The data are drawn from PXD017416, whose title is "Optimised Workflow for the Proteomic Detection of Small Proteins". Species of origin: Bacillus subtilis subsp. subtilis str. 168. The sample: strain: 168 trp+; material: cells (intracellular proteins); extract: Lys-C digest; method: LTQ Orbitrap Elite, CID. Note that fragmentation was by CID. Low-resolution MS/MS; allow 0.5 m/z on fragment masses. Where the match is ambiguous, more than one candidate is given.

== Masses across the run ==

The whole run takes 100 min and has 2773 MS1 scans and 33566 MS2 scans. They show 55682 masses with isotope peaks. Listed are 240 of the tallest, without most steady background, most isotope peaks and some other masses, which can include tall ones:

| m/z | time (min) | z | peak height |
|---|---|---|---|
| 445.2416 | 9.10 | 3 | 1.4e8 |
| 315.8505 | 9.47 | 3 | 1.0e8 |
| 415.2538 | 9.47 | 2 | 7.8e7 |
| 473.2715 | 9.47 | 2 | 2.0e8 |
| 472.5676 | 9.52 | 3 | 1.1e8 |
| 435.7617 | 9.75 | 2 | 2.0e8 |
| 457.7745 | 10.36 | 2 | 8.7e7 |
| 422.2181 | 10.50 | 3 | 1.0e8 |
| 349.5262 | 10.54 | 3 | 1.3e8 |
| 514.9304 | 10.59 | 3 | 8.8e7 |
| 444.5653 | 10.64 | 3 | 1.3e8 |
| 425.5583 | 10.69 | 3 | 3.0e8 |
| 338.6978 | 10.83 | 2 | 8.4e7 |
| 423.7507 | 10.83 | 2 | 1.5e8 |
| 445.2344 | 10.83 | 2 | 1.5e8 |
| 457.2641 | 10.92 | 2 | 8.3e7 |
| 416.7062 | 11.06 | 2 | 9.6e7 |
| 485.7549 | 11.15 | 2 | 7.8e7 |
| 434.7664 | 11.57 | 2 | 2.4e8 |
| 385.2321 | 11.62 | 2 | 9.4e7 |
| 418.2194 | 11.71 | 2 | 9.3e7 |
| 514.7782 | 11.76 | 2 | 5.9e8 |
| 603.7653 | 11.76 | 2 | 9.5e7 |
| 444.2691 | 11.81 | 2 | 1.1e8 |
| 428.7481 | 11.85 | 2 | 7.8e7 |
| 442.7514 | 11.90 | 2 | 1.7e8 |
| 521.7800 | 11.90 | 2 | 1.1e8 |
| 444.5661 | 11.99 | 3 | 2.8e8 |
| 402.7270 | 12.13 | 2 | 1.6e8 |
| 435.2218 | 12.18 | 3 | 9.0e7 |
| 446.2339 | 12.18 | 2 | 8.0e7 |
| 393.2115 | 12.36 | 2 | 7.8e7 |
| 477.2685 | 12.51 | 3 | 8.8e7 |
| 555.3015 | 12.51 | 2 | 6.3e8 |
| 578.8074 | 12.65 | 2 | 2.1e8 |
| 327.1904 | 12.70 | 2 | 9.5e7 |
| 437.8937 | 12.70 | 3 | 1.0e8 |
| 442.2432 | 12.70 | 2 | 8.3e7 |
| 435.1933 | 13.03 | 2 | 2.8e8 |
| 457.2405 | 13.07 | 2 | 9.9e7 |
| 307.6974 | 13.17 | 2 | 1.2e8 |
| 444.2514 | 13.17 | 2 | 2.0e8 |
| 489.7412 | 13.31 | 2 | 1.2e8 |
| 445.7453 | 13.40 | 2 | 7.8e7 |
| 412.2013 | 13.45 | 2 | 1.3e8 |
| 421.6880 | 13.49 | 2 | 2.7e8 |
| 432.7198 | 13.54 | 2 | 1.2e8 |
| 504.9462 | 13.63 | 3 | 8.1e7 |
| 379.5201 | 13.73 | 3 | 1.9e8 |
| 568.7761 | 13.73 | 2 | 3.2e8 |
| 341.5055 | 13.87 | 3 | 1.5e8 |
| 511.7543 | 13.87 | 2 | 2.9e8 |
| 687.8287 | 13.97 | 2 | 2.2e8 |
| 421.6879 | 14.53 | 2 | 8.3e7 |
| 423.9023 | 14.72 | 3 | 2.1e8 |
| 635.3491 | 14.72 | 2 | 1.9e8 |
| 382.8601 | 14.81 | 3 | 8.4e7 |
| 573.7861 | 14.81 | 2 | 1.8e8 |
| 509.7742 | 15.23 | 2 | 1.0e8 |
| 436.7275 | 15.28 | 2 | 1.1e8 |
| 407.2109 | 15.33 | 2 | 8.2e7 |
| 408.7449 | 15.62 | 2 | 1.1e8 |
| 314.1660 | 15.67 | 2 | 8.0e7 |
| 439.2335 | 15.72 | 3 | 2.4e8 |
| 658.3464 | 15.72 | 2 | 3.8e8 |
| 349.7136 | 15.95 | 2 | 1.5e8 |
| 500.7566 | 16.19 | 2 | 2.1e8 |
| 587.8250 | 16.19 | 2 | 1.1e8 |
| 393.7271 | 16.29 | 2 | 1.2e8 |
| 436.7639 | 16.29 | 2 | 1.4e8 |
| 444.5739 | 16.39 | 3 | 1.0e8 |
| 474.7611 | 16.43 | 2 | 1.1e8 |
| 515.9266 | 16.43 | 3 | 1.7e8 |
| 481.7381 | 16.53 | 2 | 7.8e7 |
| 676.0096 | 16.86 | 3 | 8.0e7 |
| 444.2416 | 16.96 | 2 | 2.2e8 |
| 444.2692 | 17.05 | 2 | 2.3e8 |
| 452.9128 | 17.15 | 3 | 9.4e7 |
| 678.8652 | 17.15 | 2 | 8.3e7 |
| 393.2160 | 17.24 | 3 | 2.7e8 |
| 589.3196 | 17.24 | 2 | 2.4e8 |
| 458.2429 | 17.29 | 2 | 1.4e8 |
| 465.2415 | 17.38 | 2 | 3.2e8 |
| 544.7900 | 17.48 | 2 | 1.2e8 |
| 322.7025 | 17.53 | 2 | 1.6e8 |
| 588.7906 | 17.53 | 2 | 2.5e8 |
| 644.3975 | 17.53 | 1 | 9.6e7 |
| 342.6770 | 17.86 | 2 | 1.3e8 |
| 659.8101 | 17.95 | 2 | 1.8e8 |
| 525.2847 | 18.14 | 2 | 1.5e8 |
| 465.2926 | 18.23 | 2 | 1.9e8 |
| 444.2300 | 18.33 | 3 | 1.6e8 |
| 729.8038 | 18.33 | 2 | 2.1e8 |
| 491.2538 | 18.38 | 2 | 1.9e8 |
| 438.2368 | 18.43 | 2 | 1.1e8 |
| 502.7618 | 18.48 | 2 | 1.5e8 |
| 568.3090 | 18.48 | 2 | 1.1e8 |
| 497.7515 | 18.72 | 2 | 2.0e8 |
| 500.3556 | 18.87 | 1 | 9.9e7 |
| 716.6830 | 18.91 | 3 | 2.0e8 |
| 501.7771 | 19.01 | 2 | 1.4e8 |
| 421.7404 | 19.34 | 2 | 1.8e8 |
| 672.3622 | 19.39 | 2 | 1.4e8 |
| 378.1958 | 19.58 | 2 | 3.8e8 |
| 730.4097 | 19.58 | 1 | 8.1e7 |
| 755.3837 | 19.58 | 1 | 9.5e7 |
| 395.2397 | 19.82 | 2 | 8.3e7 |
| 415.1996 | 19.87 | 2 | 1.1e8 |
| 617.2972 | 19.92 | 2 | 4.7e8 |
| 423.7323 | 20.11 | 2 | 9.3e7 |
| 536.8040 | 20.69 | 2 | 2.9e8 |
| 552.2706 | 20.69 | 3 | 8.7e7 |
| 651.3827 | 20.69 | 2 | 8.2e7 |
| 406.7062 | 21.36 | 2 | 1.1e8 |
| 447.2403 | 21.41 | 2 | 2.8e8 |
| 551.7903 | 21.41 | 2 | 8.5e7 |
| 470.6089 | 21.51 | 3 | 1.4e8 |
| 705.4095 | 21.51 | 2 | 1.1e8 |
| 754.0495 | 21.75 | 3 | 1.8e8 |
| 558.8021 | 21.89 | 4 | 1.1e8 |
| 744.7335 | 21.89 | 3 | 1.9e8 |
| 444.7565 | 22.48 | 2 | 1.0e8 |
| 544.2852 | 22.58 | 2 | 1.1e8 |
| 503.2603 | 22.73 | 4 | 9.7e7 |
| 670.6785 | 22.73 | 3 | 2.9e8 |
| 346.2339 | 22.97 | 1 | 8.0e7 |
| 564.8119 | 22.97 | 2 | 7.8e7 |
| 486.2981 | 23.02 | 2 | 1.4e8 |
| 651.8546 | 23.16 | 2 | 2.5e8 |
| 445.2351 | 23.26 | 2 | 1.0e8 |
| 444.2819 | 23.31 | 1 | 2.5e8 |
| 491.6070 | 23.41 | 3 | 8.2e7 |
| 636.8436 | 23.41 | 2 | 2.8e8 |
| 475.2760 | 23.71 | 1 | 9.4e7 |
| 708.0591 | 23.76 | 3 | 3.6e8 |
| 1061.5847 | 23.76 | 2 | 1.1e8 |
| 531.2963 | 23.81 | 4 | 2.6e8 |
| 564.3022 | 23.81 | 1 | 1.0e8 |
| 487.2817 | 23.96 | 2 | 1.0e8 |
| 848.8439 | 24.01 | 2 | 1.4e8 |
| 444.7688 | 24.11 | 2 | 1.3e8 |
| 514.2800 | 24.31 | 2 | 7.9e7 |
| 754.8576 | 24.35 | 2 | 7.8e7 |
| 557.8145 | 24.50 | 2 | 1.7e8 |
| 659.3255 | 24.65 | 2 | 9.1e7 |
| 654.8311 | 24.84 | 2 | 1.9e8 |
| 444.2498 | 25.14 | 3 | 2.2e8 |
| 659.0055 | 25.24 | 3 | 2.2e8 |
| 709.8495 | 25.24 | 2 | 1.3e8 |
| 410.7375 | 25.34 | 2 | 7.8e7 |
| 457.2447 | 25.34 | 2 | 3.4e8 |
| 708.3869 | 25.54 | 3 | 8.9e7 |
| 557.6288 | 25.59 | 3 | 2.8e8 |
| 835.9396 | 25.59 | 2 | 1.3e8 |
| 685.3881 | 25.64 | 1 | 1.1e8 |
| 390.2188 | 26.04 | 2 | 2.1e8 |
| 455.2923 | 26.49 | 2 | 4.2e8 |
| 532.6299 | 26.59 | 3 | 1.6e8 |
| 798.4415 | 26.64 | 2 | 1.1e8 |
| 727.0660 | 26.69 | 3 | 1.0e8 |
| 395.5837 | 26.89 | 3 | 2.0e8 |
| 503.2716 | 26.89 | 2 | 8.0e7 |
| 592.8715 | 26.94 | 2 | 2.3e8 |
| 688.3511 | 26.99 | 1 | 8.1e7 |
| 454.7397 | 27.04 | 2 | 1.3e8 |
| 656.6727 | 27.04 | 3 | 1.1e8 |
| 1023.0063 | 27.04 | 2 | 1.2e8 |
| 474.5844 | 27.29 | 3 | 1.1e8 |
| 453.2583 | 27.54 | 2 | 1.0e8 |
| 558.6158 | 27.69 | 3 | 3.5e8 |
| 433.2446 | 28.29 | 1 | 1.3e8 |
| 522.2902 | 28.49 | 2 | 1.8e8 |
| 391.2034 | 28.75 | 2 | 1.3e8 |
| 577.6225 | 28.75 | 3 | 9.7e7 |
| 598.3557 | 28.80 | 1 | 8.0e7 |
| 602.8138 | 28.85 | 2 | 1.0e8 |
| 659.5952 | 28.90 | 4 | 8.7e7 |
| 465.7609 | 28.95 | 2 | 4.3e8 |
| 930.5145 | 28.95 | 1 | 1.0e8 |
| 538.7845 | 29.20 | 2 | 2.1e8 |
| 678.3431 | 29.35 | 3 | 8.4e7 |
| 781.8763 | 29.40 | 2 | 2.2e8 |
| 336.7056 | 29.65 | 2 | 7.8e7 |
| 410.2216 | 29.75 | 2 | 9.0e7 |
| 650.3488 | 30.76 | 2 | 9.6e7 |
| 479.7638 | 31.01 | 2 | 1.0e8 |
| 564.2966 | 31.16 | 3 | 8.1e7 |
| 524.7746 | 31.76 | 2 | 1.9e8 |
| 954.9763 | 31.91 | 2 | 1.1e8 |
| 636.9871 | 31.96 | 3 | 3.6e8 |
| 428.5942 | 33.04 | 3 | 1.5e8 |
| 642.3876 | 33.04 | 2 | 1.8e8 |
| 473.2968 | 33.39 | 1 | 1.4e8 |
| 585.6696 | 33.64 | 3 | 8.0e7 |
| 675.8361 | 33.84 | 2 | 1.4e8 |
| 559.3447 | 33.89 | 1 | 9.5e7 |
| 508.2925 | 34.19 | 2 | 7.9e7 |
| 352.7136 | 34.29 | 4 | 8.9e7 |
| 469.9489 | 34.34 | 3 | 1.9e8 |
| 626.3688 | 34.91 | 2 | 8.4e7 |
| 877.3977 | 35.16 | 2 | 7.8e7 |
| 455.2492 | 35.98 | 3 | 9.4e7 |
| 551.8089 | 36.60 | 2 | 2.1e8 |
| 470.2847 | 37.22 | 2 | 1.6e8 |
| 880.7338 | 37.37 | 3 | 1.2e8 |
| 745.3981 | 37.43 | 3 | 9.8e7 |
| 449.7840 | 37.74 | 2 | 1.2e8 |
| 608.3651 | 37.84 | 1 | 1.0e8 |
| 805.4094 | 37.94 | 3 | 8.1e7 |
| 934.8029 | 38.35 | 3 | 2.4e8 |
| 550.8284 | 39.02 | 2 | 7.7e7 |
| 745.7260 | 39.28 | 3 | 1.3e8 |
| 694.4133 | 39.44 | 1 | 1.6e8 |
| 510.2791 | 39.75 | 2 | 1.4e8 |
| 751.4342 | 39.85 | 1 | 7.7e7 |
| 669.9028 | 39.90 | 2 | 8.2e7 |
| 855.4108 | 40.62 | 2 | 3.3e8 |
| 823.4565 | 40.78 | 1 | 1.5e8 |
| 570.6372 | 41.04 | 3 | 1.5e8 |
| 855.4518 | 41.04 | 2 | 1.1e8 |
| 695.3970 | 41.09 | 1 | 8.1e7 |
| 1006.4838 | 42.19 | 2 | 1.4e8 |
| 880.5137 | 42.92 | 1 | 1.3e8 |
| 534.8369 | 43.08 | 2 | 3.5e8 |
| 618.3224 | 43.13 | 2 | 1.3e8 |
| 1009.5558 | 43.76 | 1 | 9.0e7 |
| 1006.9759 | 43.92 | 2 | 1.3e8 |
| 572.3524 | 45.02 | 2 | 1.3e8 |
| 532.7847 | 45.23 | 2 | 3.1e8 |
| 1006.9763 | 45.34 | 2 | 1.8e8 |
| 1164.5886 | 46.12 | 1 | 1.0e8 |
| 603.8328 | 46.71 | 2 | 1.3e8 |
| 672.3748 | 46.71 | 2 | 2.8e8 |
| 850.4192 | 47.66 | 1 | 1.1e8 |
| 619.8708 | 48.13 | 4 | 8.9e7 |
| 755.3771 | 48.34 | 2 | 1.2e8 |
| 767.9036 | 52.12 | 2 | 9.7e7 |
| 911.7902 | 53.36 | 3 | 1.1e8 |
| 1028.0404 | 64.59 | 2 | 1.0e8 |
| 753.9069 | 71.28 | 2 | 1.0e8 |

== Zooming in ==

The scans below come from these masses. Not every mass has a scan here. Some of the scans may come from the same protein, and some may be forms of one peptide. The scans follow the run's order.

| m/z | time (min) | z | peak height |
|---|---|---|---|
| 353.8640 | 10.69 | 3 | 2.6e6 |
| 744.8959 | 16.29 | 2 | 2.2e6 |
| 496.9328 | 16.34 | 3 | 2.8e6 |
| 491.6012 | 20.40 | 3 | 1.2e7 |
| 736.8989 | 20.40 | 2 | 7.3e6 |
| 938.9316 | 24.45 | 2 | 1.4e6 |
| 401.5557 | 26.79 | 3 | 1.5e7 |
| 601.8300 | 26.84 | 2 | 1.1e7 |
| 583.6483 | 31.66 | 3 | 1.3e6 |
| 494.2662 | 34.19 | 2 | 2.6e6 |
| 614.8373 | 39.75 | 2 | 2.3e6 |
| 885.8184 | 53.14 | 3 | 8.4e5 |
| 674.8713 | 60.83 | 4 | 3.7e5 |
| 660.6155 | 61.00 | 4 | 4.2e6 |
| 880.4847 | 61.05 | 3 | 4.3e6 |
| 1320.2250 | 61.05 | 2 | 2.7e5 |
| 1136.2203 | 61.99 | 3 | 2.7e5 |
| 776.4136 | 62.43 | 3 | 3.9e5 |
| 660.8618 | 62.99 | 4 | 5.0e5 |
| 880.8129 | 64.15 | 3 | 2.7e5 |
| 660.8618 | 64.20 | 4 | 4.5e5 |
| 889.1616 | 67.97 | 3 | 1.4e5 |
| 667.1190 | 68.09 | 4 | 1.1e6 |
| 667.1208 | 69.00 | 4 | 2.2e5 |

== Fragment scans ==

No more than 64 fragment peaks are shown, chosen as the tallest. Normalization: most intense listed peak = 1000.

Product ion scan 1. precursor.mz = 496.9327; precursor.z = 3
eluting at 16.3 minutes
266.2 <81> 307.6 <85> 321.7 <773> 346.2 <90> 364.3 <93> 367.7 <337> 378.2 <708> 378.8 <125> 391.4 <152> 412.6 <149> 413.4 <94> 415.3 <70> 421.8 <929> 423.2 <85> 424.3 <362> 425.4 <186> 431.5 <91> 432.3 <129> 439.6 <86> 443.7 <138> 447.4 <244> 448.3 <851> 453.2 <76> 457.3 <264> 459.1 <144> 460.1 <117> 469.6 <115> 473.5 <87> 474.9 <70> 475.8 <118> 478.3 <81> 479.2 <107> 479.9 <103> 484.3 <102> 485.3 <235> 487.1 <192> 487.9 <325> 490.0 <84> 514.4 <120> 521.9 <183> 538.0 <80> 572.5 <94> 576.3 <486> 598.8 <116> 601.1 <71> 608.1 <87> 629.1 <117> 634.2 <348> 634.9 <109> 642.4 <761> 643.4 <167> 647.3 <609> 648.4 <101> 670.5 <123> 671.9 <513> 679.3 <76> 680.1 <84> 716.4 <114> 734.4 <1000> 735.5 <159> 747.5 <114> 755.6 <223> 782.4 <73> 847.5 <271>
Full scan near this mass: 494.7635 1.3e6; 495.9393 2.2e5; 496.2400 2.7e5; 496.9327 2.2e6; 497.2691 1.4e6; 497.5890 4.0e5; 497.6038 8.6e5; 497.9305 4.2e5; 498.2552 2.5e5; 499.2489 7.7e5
Top hit: M[Oxidation]RPLQISAETAQK
How sure: 99%
Ions assigned:
734.4: y7
421.8: b7²⁺
448.3: y12³⁺ or b8-H2O²⁺
321.7: b5²⁺
642.4: b5
378.2: b6²⁺
647.3: y6
576.3: y5
424.3: y8²⁺
367.7: y7²⁺
847.5: y8
457.3: b8²⁺
521.9: b9²⁺
643.4: b5+i
735.5: y7+i
514.4: b4
648.4: y6+i
572.5: b10²⁺
346.2: y3
608.1: b11²⁺
415.3: y8-H2O²⁺

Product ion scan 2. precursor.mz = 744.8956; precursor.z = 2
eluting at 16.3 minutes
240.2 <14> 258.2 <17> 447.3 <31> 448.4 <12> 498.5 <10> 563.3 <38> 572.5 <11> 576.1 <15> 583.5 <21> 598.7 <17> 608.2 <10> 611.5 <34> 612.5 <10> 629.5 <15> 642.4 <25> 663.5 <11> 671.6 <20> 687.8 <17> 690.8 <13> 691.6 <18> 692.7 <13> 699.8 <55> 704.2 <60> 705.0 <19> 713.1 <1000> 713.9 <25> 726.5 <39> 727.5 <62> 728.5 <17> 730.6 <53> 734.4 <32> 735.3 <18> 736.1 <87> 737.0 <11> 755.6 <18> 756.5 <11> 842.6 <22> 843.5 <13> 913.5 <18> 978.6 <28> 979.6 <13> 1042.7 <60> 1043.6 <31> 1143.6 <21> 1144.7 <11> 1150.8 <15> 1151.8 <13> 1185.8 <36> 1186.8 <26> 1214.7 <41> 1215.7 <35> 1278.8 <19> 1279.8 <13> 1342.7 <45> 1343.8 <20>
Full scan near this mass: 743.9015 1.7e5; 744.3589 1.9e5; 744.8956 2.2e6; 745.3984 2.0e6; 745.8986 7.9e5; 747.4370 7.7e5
Top hit: M[Oxidation]RPLQISAETAQK
How sure: 99%
Ions assigned:
736.1: prec-H2O²⁺
727.5: a6
1042.7: b9
1342.7: b12
1214.7: b11
1185.8: y11
1215.7: b11+i
734.4: y7
1043.6: b9+i
447.3: y4
1186.8: y11+i
642.4: b5
842.6: b7
1143.6: b10
1343.8: b12+i
913.5: b8
735.3: y7+i
843.5: b7+i
448.4: y4+i
1144.7: b10+i

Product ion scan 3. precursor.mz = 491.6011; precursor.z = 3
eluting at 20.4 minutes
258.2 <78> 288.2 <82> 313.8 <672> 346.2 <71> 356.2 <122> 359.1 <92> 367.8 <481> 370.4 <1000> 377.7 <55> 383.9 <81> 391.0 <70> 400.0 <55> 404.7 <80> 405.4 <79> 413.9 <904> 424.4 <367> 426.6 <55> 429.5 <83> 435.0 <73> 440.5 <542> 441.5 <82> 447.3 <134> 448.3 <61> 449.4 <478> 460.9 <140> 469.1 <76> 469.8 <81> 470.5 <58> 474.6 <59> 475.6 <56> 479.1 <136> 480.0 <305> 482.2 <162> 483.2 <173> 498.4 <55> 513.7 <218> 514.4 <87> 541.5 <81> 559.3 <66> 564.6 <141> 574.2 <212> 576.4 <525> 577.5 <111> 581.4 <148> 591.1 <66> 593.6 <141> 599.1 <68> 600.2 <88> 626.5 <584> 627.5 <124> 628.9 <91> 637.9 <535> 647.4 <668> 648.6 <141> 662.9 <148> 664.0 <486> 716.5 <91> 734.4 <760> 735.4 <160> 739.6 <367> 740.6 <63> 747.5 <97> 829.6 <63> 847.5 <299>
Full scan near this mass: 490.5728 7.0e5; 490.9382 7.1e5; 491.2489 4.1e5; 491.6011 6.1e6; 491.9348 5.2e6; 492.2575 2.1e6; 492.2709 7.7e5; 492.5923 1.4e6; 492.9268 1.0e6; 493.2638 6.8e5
Relative to scan 1, this peptide measures about 15.99 Da lighter. Shared peaks include that scan's y3, y5, y6, y7, y7²⁺, y8 and y8²⁺. Shifted by that mass, divided by the ion's charge: scan 1's b4 to 498.4, b5 to 626.5, b5²⁺ to 313.8, b6²⁺ to 370.4, b7²⁺ to 413.9.
Top hit: MRPLQISAETAQK
How sure: 99%
Ions assigned:
370.4: b6²⁺
413.9: b7²⁺
734.4: y7
313.8: b5²⁺
647.4: y6
626.5: b5
440.5: b8-H2O²⁺
576.4: y5
664.0: b12²⁺
367.8: y7²⁺
449.4: b8²⁺
424.4: y8²⁺
739.6: b6
847.5: y8
735.4: y7+i
564.6: b10²⁺
593.6: y11²⁺
648.6: y6+i
447.3: y4
627.5: b5+i
577.5: y5+i
716.5: y7-H2O
600.2: b11²⁺
288.2: b2
258.2: y2-NH3
346.2: y3
559.3: y5-NH3
740.6: b6+i
498.4: b4

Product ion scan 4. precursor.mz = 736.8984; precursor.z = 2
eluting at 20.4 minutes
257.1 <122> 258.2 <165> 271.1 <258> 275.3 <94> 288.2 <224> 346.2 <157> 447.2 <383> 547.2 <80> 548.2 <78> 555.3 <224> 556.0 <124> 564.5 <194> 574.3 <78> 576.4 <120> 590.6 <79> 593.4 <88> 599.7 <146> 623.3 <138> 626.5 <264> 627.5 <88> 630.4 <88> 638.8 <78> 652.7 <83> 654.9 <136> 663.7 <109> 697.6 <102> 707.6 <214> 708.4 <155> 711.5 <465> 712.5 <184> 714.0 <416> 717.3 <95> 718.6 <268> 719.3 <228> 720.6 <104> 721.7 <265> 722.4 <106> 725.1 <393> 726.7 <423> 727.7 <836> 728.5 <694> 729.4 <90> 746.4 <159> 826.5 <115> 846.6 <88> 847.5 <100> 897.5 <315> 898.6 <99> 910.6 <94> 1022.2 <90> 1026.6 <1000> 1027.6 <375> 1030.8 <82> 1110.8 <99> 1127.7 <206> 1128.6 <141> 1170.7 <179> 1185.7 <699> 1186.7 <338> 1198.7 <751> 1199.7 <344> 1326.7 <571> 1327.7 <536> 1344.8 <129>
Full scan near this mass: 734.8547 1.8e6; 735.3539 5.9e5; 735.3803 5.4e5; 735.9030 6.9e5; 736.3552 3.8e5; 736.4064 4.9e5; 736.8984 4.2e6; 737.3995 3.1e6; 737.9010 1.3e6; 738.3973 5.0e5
The same neutral mass as scan 3, at another charge and at about the same time. The peaks in common include that scan's b2, b5, b10²⁺, y3, y4, y5, y8 and y11²⁺.
Top hit: MRPLQISAETAQK
How sure: 99%
Ions assigned:
1026.6: b9
727.7: prec-H2O²⁺
1198.7: b11
1185.7: y11
1326.7: b12
1327.7: b12+i
447.2: y4
1027.6: b9+i
1199.7: b11+i
1186.7: y11+i
897.5: b8
626.5: b5
271.1: b2-NH3
288.2: b2
1127.7: b10
564.5: b10²⁺
1170.7: a11
258.2: y2-NH3
346.2: y3
1128.6: b10+i
576.4: y5
826.5: b7
722.4: b6-NH3
847.5: y8
898.6: b8+i
275.3: y2
593.4: y11²⁺
630.4: y6-NH3
627.5: b5+i

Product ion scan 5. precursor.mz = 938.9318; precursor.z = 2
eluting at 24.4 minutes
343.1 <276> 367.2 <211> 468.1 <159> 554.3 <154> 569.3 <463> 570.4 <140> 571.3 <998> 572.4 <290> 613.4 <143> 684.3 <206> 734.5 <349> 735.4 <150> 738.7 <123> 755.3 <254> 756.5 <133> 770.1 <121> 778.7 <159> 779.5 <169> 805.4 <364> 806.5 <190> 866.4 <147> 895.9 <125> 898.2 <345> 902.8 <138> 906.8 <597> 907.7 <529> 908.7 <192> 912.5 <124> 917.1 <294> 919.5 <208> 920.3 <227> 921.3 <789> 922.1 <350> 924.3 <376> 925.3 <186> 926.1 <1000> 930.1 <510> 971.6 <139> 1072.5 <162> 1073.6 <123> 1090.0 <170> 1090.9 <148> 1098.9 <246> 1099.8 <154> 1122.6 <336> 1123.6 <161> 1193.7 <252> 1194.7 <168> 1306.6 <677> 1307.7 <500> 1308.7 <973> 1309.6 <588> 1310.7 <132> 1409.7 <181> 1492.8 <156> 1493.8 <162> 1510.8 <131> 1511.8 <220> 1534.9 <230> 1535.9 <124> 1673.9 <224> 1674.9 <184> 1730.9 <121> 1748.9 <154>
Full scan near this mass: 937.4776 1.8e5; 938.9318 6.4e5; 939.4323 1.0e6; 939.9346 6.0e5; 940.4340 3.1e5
Top hit: RADIDYATSEADTTYGK
How sure: 99%
Ions assigned:
571.3: b5
1308.7: b12
1306.6: y12
1309.6: b12+i
930.1: prec-H2O²⁺
1307.7: y12+i
569.3: y5
805.4: b7
734.5: b6
1122.6: b10
572.4: b5+i
343.1: b3
755.3: y7
1193.7: b11
1534.9: y14
1673.9: b15
367.2: y3
684.3: y6
806.5: b7+i
1674.9: b15+i
1409.7: b13
1194.7: b11+i
1072.5: y10
1493.8: b14-NH3
1123.6: b10+i
468.1: y4
1492.8: b14-H2O
554.3: b5-NH3
735.4: b6+i
570.4: y5+i
971.6: y9
756.5: y7+i
1510.8: b14
1535.9: y14+i
1073.6: y10+i
1730.9: b16

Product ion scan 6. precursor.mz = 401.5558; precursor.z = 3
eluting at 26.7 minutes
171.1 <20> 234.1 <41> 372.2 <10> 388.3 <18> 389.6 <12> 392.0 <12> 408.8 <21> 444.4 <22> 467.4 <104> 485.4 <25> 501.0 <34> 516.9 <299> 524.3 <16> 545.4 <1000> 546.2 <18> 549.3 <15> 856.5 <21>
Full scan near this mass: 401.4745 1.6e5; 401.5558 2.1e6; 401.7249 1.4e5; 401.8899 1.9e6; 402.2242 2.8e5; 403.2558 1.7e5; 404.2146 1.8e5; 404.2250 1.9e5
Top hit: IGVIRDWESK
How sure: 99%
Ions assigned:
545.4: y9²⁺
516.9: y8²⁺
467.4: y7²⁺
234.1: y2
485.4: b8²⁺
171.1: b2
549.3: y4

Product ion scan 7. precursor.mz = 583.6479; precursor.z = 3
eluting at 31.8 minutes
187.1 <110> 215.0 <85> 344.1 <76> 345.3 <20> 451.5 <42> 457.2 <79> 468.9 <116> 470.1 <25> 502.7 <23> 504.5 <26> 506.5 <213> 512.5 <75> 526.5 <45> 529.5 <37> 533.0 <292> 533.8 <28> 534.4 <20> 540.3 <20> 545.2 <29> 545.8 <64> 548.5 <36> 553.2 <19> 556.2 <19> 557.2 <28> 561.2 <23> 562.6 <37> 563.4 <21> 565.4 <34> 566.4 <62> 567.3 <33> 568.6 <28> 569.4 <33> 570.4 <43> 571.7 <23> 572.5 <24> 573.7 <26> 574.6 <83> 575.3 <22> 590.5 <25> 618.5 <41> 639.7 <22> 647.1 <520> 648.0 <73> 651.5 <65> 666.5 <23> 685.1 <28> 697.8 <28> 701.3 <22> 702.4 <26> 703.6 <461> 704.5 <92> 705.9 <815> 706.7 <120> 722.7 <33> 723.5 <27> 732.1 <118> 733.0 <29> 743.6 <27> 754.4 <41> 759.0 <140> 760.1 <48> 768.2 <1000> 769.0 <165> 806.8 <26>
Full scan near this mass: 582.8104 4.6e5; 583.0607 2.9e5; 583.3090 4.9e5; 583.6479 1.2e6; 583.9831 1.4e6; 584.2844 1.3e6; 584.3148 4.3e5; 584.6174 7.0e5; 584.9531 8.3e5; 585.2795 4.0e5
Top hit: DVELLDYRIQSNRK
How sure: 99%
Ions assigned:
768.2: y12²⁺
647.1: y10²⁺
703.6: y11²⁺
533.0: y8²⁺
506.5: y12-H2O³⁺
759.0: y12-H2O²⁺
187.1: a2
215.0: b2
457.2: b4
344.1: b3
570.4: b5

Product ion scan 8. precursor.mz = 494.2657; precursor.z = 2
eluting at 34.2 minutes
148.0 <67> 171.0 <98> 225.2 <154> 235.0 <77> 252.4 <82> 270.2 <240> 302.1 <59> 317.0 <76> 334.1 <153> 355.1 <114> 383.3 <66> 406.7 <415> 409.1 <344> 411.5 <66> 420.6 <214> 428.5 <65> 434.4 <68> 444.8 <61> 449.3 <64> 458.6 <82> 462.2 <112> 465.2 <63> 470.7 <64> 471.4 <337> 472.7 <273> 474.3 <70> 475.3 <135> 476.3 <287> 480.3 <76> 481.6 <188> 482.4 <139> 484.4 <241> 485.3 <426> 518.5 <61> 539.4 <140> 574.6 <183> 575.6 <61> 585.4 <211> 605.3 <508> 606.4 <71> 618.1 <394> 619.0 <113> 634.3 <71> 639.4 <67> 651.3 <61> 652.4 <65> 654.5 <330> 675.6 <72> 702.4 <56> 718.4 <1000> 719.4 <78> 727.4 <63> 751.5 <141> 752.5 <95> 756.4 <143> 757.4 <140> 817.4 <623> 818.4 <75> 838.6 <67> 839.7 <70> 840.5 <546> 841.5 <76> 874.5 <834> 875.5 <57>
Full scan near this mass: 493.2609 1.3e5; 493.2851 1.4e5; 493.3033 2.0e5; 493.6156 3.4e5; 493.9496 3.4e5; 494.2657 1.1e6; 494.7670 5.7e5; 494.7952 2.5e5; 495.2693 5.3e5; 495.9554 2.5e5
Compared with scan 6, this peptide measures about 215.13 Da lighter. Shared peaks include that scan's b2. Moved by the same mass, divided by the ion's charge: scan 6's y4 to 334.1 (y2 here), y8²⁺ to 409.1 (y6²⁺ here).
Top hit: IGVIRDWE
How sure: 99%
Ions assigned:
718.4: y5
874.5: y7
817.4: y6
840.5: b7
605.3: y4
485.3: prec-H2O²⁺
409.1: y6²⁺
654.5: b6
270.2: b3
334.1: y2
539.4: b5
171.0: b2
719.4: y5+i
841.5: b7+i
818.4: y6+i
606.4: y4+i
148.0: y1
383.3: b4
449.3: y3
875.5: y7+i

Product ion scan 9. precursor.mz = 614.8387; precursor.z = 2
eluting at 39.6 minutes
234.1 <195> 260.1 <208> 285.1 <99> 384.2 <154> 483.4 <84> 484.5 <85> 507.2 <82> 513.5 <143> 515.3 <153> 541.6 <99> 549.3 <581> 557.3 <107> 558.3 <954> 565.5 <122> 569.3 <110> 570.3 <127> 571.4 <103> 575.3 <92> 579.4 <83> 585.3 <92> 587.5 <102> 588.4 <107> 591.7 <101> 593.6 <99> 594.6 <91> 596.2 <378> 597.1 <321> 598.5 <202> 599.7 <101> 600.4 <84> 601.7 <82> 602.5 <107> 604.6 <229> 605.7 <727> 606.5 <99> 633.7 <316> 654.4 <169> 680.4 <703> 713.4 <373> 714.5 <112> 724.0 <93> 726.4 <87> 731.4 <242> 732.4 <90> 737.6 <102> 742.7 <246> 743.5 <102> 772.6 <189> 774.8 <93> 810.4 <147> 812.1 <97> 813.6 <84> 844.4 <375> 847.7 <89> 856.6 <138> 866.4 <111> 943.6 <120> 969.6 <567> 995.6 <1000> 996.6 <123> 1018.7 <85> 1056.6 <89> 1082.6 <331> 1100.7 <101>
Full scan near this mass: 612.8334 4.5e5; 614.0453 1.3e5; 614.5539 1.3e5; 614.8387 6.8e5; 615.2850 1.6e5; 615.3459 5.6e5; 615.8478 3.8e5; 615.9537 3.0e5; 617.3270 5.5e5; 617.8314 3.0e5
Top hit: unassigned

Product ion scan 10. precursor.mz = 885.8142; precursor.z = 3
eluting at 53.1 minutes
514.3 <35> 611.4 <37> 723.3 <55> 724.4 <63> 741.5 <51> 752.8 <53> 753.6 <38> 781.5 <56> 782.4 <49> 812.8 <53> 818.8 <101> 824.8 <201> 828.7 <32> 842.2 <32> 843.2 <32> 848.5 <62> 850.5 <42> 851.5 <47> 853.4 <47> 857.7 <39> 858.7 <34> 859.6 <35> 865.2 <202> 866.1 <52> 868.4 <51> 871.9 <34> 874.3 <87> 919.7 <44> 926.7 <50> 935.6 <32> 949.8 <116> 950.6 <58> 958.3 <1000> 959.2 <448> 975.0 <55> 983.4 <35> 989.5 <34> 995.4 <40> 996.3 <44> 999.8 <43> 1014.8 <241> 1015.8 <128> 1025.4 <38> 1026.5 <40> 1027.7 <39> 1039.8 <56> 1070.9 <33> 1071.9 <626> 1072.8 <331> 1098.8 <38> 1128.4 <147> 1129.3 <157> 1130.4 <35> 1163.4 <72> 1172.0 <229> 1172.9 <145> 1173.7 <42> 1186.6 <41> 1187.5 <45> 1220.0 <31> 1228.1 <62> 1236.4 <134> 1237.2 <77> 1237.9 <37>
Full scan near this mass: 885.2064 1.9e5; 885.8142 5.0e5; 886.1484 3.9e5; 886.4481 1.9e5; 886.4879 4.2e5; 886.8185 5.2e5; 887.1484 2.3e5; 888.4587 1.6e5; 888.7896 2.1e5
Top hit: LAESLNLPLEQIM[Oxidation]HMPQHILLAK
How sure: 75%
Other contenders: LAESLNLPLEQIMHM[Oxidation]PQHILLAK, probability 25%
Ions assigned, assuming the first:
958.3: y16²⁺
1071.9: y18²⁺
1014.8: y17²⁺
1172.0: y20²⁺
824.8: y21³⁺
1128.4: y19²⁺
1236.4: y21²⁺
741.5: b7
514.3: b5

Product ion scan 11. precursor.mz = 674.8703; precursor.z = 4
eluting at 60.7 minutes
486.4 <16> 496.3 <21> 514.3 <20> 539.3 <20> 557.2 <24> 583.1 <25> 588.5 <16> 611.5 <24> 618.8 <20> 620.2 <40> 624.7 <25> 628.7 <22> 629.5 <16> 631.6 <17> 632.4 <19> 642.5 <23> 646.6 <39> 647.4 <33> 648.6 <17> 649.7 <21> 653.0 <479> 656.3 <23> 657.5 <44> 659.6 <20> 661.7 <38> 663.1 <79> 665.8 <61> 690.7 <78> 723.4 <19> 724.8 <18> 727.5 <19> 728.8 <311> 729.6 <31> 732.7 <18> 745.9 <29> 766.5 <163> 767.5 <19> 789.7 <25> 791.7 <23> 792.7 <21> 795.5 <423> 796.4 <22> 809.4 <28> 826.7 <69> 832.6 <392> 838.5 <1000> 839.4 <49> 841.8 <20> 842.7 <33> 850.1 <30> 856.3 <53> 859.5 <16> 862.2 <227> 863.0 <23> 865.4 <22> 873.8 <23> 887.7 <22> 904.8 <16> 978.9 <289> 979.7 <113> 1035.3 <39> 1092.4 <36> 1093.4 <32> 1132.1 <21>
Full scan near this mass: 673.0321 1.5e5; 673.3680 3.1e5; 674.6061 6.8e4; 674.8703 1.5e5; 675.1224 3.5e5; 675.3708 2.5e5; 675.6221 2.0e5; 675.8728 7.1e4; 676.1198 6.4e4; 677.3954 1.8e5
Top hit: LAESLNLPLEQIMHMPQH[Carbamidomethyl]ILLAK
How sure: 35%
Other contenders: LAESLNLPLEQIMHM[Carbamidomethyl]PQHILLAK, probability 15%; LAESLNLPLEQIMH[Carbamidomethyl]MPQHILLAK, probability 10%; LAESLNLPLEQIM[Carbamidomethyl]HMPQHILLAK, probability 5%
Ions assigned, assuming the first:
838.5: b8
795.5: b14²⁺ or y20³⁺
728.8: y18³⁺
978.9: y16²⁺
862.2: y22³⁺
766.5: y19³⁺
839.4: b8+i
496.3: b5-H2O

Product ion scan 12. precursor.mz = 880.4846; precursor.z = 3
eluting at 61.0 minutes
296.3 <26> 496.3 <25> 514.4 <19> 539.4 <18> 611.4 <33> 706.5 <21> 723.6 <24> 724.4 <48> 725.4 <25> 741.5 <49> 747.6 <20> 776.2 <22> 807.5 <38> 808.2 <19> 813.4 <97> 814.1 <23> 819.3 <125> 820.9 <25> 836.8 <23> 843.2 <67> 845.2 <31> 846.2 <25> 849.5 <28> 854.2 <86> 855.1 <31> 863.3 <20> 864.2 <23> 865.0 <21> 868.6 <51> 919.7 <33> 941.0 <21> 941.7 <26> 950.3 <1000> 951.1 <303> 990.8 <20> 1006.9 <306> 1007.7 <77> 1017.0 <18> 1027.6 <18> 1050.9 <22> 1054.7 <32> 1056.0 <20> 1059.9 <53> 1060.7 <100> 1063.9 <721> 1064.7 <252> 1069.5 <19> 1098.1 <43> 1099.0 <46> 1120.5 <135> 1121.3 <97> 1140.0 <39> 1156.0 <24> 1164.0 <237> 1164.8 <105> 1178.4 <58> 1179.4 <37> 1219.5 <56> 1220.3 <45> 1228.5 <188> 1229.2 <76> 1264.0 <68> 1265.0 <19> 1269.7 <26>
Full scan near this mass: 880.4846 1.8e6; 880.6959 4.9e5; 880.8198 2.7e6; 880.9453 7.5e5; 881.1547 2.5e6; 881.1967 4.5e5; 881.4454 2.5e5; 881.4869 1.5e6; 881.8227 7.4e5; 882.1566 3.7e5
Top hit: LAESLNLPLEQIMHMPQHILLAK
How sure: 99%
Ions assigned:
950.3: y16²⁺
1063.9: y18²⁺
1006.9: y17²⁺
1164.0: y20²⁺
1228.5: y21²⁺
1120.5: y19²⁺
819.3: y21³⁺
813.4: y21-H2O³⁺ or y21-NH3³⁺
741.5: b7
724.4: b7-NH3
919.7: y8
845.2: y14²⁺
725.4: b7-NH3+i
496.3: b5-H2O

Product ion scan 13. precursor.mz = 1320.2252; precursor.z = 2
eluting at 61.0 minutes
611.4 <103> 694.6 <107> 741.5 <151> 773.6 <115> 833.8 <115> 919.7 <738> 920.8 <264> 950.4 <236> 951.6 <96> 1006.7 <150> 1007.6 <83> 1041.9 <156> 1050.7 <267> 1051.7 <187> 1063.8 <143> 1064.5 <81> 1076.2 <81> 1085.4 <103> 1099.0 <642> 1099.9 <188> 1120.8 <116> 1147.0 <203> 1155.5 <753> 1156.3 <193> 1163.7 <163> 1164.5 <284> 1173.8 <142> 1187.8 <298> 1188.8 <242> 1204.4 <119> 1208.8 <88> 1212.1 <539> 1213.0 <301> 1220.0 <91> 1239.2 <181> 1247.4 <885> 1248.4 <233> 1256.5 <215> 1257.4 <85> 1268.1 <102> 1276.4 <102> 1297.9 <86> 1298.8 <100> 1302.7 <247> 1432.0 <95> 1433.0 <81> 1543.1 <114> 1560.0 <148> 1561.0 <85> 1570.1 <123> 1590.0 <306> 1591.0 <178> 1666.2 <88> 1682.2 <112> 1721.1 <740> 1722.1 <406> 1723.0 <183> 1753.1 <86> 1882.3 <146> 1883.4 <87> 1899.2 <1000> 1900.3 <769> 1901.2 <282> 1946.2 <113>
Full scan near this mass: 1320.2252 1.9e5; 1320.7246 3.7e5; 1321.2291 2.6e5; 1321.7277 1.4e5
Same neutral mass as scan 12, at another charge and at about the same time. The peaks in common include that scan's b7, y8, y16²⁺, y17²⁺ and y20²⁺.
Top hit: LAESLNLPLEQIMHMPQHILLAK
How sure: 99%
Ions assigned:
1899.2: y16
1247.4: b22²⁺
1900.3: y16+i
1155.5: b20²⁺
1721.1: b15
919.7: y8
1099.0: b19²⁺
1212.1: b21²⁺
1722.1: b15+i
1590.0: b14
1187.8: y10
1050.7: y9
920.8: y8+i
1188.8: y10+i
950.4: y16²⁺
1051.7: y9+i
1591.0: b14+i
1163.7: y20²⁺
741.5: b7
1006.7: y17²⁺
1560.0: y13
1063.8: b10-NH3
1946.2: b17
694.6: y6
611.4: b6-NH3
1432.0: y12
1208.8: b11
1561.0: y13+i
1433.0: y12+i

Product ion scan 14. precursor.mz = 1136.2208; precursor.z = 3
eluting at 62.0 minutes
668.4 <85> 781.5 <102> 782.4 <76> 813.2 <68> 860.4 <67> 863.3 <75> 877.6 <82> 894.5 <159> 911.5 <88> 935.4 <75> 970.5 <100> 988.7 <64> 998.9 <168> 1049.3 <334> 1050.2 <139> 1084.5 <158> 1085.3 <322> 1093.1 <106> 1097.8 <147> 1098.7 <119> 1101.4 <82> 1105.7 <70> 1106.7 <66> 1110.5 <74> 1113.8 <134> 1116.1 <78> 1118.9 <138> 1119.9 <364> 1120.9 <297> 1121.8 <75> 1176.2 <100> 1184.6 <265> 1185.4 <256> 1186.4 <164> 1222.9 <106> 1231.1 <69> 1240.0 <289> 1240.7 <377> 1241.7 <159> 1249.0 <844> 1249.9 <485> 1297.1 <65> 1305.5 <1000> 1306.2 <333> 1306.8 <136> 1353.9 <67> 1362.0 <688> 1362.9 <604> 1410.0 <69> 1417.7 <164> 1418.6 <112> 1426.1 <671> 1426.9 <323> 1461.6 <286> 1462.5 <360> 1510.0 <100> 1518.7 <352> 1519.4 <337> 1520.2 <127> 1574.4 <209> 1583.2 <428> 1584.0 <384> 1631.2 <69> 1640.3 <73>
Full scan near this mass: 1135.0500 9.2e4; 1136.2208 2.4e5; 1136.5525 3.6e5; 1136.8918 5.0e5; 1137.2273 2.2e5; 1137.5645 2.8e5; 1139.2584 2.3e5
Top hit: NQENAQLIQEAATGAGSVEAIYNTLERC[Carbamidomethyl]IDK
How sure: 99%
Ions assigned:
1305.5: y24²⁺
1249.0: y23²⁺
1362.0: y25²⁺
1426.1: y26²⁺
1583.2: y29²⁺
1119.9: y21²⁺
1518.7: y28²⁺
1049.3: y19²⁺
1461.6: y27²⁺
1184.6: y22²⁺
998.9: y18²⁺
894.5: b8-NH3
1084.5: y20²⁺
970.5: y17²⁺
911.5: b8
1631.2: b30²⁺
813.2: y13²⁺

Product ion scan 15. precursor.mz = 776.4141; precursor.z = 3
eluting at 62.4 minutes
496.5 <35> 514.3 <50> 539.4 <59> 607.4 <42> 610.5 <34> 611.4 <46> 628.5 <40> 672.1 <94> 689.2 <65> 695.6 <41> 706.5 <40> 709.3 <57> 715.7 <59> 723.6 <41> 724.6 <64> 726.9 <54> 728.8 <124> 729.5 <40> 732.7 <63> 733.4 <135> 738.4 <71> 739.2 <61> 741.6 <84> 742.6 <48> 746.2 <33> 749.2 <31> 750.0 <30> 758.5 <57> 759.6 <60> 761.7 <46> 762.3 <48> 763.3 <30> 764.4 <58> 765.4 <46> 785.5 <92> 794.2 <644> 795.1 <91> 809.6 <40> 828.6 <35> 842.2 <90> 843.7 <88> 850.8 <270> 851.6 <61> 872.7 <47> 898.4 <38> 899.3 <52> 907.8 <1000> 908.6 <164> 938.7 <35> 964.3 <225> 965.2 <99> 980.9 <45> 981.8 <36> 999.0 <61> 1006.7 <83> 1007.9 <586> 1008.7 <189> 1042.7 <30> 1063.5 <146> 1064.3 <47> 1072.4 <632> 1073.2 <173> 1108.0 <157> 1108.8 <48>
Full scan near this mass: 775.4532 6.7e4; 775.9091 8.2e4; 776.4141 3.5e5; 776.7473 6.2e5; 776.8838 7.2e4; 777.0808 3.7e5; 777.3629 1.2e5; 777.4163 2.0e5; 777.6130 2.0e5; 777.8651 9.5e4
Against scan 12, this peptide measures about 312.21 Da lighter. Shared peaks include scan 12's b7. Shifted by that mass, divided by the ion's charge: that scan's y8 to 607.4 (y5 here), y16²⁺ to 794.2 (y13²⁺ here), y17²⁺ to 850.8 (y14²⁺ here), y18²⁺ to 907.8 (y15²⁺ here), y19²⁺ to 964.3 (y16²⁺ here).
Top hit: LAESLNLPLEQIMHMPQHIL
How sure: 99%
Ions assigned:
907.8: y15²⁺
794.2: y13²⁺
1072.4: y18²⁺
1007.9: y17²⁺
850.8: y14²⁺
964.3: y16²⁺
1108.0: y19²⁺
741.6: b7
1006.7: y8
738.4: y6
514.3: b5
742.6: b7+i
607.4: y5
628.5: b6

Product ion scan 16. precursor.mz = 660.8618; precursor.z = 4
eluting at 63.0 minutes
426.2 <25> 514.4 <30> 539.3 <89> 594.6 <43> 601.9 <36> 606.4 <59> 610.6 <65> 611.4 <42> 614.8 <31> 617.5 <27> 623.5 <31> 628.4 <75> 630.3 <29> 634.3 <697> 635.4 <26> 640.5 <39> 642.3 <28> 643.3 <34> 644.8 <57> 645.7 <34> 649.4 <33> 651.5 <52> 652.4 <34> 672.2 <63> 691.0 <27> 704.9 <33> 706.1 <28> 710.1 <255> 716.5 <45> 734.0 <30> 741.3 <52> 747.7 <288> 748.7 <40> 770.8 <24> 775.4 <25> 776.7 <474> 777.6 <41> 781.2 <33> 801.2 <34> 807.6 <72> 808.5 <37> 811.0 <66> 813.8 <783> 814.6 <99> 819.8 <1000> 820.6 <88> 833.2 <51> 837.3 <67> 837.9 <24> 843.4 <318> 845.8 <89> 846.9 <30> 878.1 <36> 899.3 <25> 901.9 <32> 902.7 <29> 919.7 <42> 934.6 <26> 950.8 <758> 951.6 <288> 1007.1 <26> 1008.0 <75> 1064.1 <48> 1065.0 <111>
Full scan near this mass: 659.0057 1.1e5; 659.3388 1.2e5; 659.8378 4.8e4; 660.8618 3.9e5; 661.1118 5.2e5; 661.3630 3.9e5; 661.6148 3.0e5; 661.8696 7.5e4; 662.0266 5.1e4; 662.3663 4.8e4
Relative to scan 12, this peptide measures about 0.99 Da heavier. The peaks in common include scan 12's y8, y16²⁺ and y21³⁺.
Top hit: LAESLNLPLEQ[Deamidated]IMHMPQHILLAK
How sure: 80%
Other contenders: LAESLNLPLEQIMHMPQ[Deamidated]HILLAK, probability 15%
Ions assigned, assuming the first:
819.8: y21³⁺
950.8: y16²⁺
634.3: y16³⁺
776.7: y20³⁺
843.4: y22³⁺
747.7: y19³⁺
710.1: y18³⁺
845.8: y14²⁺
539.3: y5-H2O
628.4: b6
919.7: y8
514.4: b5

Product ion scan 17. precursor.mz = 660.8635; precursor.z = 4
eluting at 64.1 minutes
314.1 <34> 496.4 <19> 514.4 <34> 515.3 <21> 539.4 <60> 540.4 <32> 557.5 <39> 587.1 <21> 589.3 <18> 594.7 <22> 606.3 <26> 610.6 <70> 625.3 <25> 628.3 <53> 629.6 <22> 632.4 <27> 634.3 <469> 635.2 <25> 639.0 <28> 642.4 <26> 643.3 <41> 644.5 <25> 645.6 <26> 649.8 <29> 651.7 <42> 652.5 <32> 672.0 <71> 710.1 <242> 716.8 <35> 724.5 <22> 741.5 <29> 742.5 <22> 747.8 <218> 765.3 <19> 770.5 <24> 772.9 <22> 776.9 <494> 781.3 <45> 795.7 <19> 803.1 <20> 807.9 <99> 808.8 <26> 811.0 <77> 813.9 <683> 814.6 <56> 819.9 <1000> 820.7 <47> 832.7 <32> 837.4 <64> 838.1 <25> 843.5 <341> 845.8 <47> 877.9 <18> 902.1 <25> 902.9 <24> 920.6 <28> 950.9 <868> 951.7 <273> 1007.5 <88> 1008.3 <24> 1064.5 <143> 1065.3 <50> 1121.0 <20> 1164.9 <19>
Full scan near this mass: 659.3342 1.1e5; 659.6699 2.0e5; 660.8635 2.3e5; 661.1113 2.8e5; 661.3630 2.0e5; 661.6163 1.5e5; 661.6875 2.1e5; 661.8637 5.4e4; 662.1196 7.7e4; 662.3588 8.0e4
Against scan 15, this peptide measures about 313.20 Da heavier. The peaks in common include scan 15's b5, b6 and b7. Shifted by that mass, divided by the ion's charge: scan 15's y5 to 920.6 (y8 here), y13²⁺ to 950.9 (y16²⁺ here), y14²⁺ to 1007.5 (y17²⁺ here), y15²⁺ to 1064.5 (y18²⁺ here).
Top hit: LAESLNLPLEQIMHMPQ[Deamidated]HILLAK
How sure: 85%
Other contenders: LAESLNLPLEQ[Deamidated]IMHMPQHILLAK, probability 5%
Ions assigned, assuming the first:
819.9: y21³⁺
950.9: y16²⁺
776.9: y20³⁺
634.3: y16³⁺
843.5: y22³⁺
710.1: y18³⁺
747.8: y19³⁺
1064.5: y18²⁺
1007.5: y17²⁺
539.4: y5-H2O
628.3: b6
557.5: y5
514.4: b5
314.1: b3
741.5: b7
920.6: y8
902.1: y15²⁺

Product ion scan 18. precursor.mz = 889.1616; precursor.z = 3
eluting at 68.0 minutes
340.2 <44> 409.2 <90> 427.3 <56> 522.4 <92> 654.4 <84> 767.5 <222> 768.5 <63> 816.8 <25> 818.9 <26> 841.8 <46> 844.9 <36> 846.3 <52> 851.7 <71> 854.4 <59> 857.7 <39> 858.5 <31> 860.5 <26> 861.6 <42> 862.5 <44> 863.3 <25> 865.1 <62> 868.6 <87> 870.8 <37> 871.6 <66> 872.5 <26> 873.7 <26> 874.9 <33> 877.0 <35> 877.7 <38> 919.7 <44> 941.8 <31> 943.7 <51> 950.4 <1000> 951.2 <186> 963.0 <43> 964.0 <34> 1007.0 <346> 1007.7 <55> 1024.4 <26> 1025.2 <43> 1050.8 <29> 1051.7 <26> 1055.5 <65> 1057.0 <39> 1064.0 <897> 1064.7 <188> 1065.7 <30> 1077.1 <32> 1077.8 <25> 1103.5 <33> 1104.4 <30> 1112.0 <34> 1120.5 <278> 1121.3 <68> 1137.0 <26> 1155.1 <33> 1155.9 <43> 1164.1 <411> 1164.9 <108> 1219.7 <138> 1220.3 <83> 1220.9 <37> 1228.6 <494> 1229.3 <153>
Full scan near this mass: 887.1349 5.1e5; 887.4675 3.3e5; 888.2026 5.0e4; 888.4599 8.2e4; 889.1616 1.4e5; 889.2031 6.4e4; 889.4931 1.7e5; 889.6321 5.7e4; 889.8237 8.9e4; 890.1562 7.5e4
Against scan 13, the neutral mass is about 26.03 Da heavier. The peaks in common include that scan's y8, y9, y16²⁺, y17²⁺ and y20²⁺. Moved by the same mass: that scan's b7 to 767.5.
Top hit: [Delta:H(2)C(2)]-LAESLNLPLEQIMHMPQHILLAK
How sure: 85%
Ions assigned:
950.4: y16²⁺
1064.0: y18²⁺
1228.6: y21²⁺
1164.1: y20²⁺
1007.0: y17²⁺
1120.5: y19²⁺
767.5: b7
1219.7: y21-H2O²⁺ or y21-NH3²⁺
522.4: b5-H2O
409.2: b4-H2O
654.4: b6
768.5: b7+i
427.3: b4
340.2: b3
919.7: y8
1050.8: y9

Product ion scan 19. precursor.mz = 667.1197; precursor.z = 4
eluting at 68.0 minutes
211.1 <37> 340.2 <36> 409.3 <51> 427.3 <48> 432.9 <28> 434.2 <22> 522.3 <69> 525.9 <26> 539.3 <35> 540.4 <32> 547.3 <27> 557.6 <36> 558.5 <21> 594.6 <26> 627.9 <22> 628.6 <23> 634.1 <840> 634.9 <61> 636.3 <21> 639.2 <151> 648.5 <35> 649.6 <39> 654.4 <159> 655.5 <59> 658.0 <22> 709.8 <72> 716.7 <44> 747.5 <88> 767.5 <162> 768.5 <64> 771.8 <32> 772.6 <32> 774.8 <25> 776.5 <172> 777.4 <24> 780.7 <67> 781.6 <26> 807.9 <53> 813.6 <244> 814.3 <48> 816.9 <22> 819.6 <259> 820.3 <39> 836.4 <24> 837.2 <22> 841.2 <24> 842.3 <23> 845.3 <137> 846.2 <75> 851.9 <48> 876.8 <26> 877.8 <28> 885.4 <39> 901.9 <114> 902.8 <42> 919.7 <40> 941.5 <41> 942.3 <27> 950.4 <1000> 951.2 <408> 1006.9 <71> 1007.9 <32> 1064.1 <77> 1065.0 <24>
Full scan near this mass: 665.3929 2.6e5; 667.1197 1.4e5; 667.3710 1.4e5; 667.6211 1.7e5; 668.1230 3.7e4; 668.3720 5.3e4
Same neutral mass as scan 18, at another charge and at about the same time. Recurring here: scan 18's b3, b6, b7, y8 and y16²⁺.
Top hit: [Delta:H(2)C(2)]-LAESLNLPLEQIMHMPQHILLAK
How sure: 90%
Ions assigned:
950.4: y16²⁺
634.1: y16³⁺
819.6: y21³⁺
813.6: y21-NH3³⁺ or y21-H2O³⁺
776.5: y20³⁺
767.5: b7
654.4: b6
845.3: y14²⁺
901.9: y15²⁺
747.5: y19³⁺
522.3: b5-H2O
768.5: b7+i
655.5: b6+i
919.7: y8
211.1: b2
340.2: b3
636.3: b6-H2O

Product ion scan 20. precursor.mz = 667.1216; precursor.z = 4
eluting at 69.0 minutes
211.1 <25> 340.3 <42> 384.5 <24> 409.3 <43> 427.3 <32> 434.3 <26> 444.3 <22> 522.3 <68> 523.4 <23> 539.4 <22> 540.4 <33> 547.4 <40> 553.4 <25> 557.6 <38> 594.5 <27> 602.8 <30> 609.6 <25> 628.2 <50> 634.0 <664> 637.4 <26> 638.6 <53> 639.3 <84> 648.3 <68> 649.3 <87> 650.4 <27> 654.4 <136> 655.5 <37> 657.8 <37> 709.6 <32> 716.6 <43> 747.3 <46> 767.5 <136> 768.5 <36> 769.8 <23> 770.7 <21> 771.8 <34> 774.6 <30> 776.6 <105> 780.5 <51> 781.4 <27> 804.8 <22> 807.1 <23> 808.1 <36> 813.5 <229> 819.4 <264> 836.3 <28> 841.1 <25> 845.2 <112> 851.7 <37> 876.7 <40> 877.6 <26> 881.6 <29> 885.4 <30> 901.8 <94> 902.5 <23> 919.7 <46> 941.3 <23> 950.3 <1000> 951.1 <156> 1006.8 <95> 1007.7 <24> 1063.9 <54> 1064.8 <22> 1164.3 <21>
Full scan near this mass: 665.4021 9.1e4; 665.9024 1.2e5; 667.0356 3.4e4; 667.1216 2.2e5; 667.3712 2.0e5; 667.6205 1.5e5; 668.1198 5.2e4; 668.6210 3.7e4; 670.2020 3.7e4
The same neutral mass as scan 18, at another charge. Shared peaks include that scan's b3, b6, b7, y8, y16²⁺ and y17²⁺.
Top hit: [Delta:H(2)C(2)]-LAESLNLPLEQIMHMPQHILLAK
How sure: 85%
Ions assigned:
950.3: y16²⁺
634.0: y16³⁺
819.4: y21³⁺
813.5: y21-H2O³⁺ or y21-NH3³⁺
654.4: b6
767.5: b7
845.2: y14²⁺
776.6: y20³⁺
1006.8: y17²⁺
901.8: y15²⁺
522.3: b5-H2O
780.5: y13²⁺
919.7: y8
409.3: b4-H2O
716.6: y12²⁺
340.3: b3
557.6: y5
655.5: b6+i
768.5: b7+i
211.1: b2
523.4: b5-H2O+i
444.3: y4

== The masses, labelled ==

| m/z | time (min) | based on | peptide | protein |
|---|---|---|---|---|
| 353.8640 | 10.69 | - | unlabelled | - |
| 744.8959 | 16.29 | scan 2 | M[Oxidation]RPLQISAETAQK | yycC |
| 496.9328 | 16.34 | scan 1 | M[Oxidation]RPLQISAETAQK | yycC |
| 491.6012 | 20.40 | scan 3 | MRPLQISAETAQK | yycC |
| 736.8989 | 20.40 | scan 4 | MRPLQISAETAQK | yycC |
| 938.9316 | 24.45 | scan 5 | RADIDYATSEADTTYGK | rpsC |
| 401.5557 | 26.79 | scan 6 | IGVIRDWESK | rpsC |
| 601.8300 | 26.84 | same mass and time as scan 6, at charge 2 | IGVIRDWESK | rpsC |
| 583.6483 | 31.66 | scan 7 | DVELLDYRIQSNRK | leuA |
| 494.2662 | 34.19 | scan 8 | IGVIRDWE | rpsC |
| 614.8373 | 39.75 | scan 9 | unlabelled | - |
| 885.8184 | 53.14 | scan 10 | LAESLNLPLEQIM[Oxidation]HMPQHILLAK (site uncertain) | yycC |
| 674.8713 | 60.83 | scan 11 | LAESLNLPLEQIMHMPQH[Carbamidomethyl]ILLAK (only a guess) | yycC, if the peptide is right |
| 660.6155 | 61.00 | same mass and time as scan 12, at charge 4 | LAESLNLPLEQIMHMPQHILLAK | yycC |
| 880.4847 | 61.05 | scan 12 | LAESLNLPLEQIMHMPQHILLAK | yycC |
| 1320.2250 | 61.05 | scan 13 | LAESLNLPLEQIMHMPQHILLAK | yycC |
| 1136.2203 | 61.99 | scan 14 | NQENAQLIQEAATGAGSVEAIYNTLERC[Carbamidomethyl]IDK | leuA |
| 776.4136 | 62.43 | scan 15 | LAESLNLPLEQIMHMPQHIL | yycC |
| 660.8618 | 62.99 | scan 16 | LAESLNLPLEQ[Deamidated]IMHMPQHILLAK (site uncertain) | yycC |
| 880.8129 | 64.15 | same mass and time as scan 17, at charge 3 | LAESLNLPLEQIMHMPQ[Deamidated]HILLAK (site uncertain) | yycC |
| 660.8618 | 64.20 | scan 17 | LAESLNLPLEQIMHMPQ[Deamidated]HILLAK (site uncertain) | yycC |
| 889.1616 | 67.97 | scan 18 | [Delta:H(2)C(2)]-LAESLNLPLEQIMHMPQHILLAK | yycC |
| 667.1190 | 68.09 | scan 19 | [Delta:H(2)C(2)]-LAESLNLPLEQIMHMPQHILLAK | yycC |
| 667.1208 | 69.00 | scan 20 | [Delta:H(2)C(2)]-LAESLNLPLEQIMHMPQHILLAK | yycC |

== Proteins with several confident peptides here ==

- Scans 1, 2, 3, 4, 10, 12, 13, 15, 16, 17, 18, 19 and 20: 3 peptides of Uncharacterized protein YycC (yycC, P37481). These scans cover residues 1-36 of its 46 residues. Scan 11 may belong here too.
- Scans 5, 6 and 8: 3 peptides of Small ribosomal subunit protein uS3 (rpsC, P21465). These scans cover residues 12-21 and 178-194 of its 218 residues.
- Scans 7 and 14: 2 peptides of 2-isopropylmalate synthase (leuA, P94565). These scans cover residues 413-457 of its 518 residues.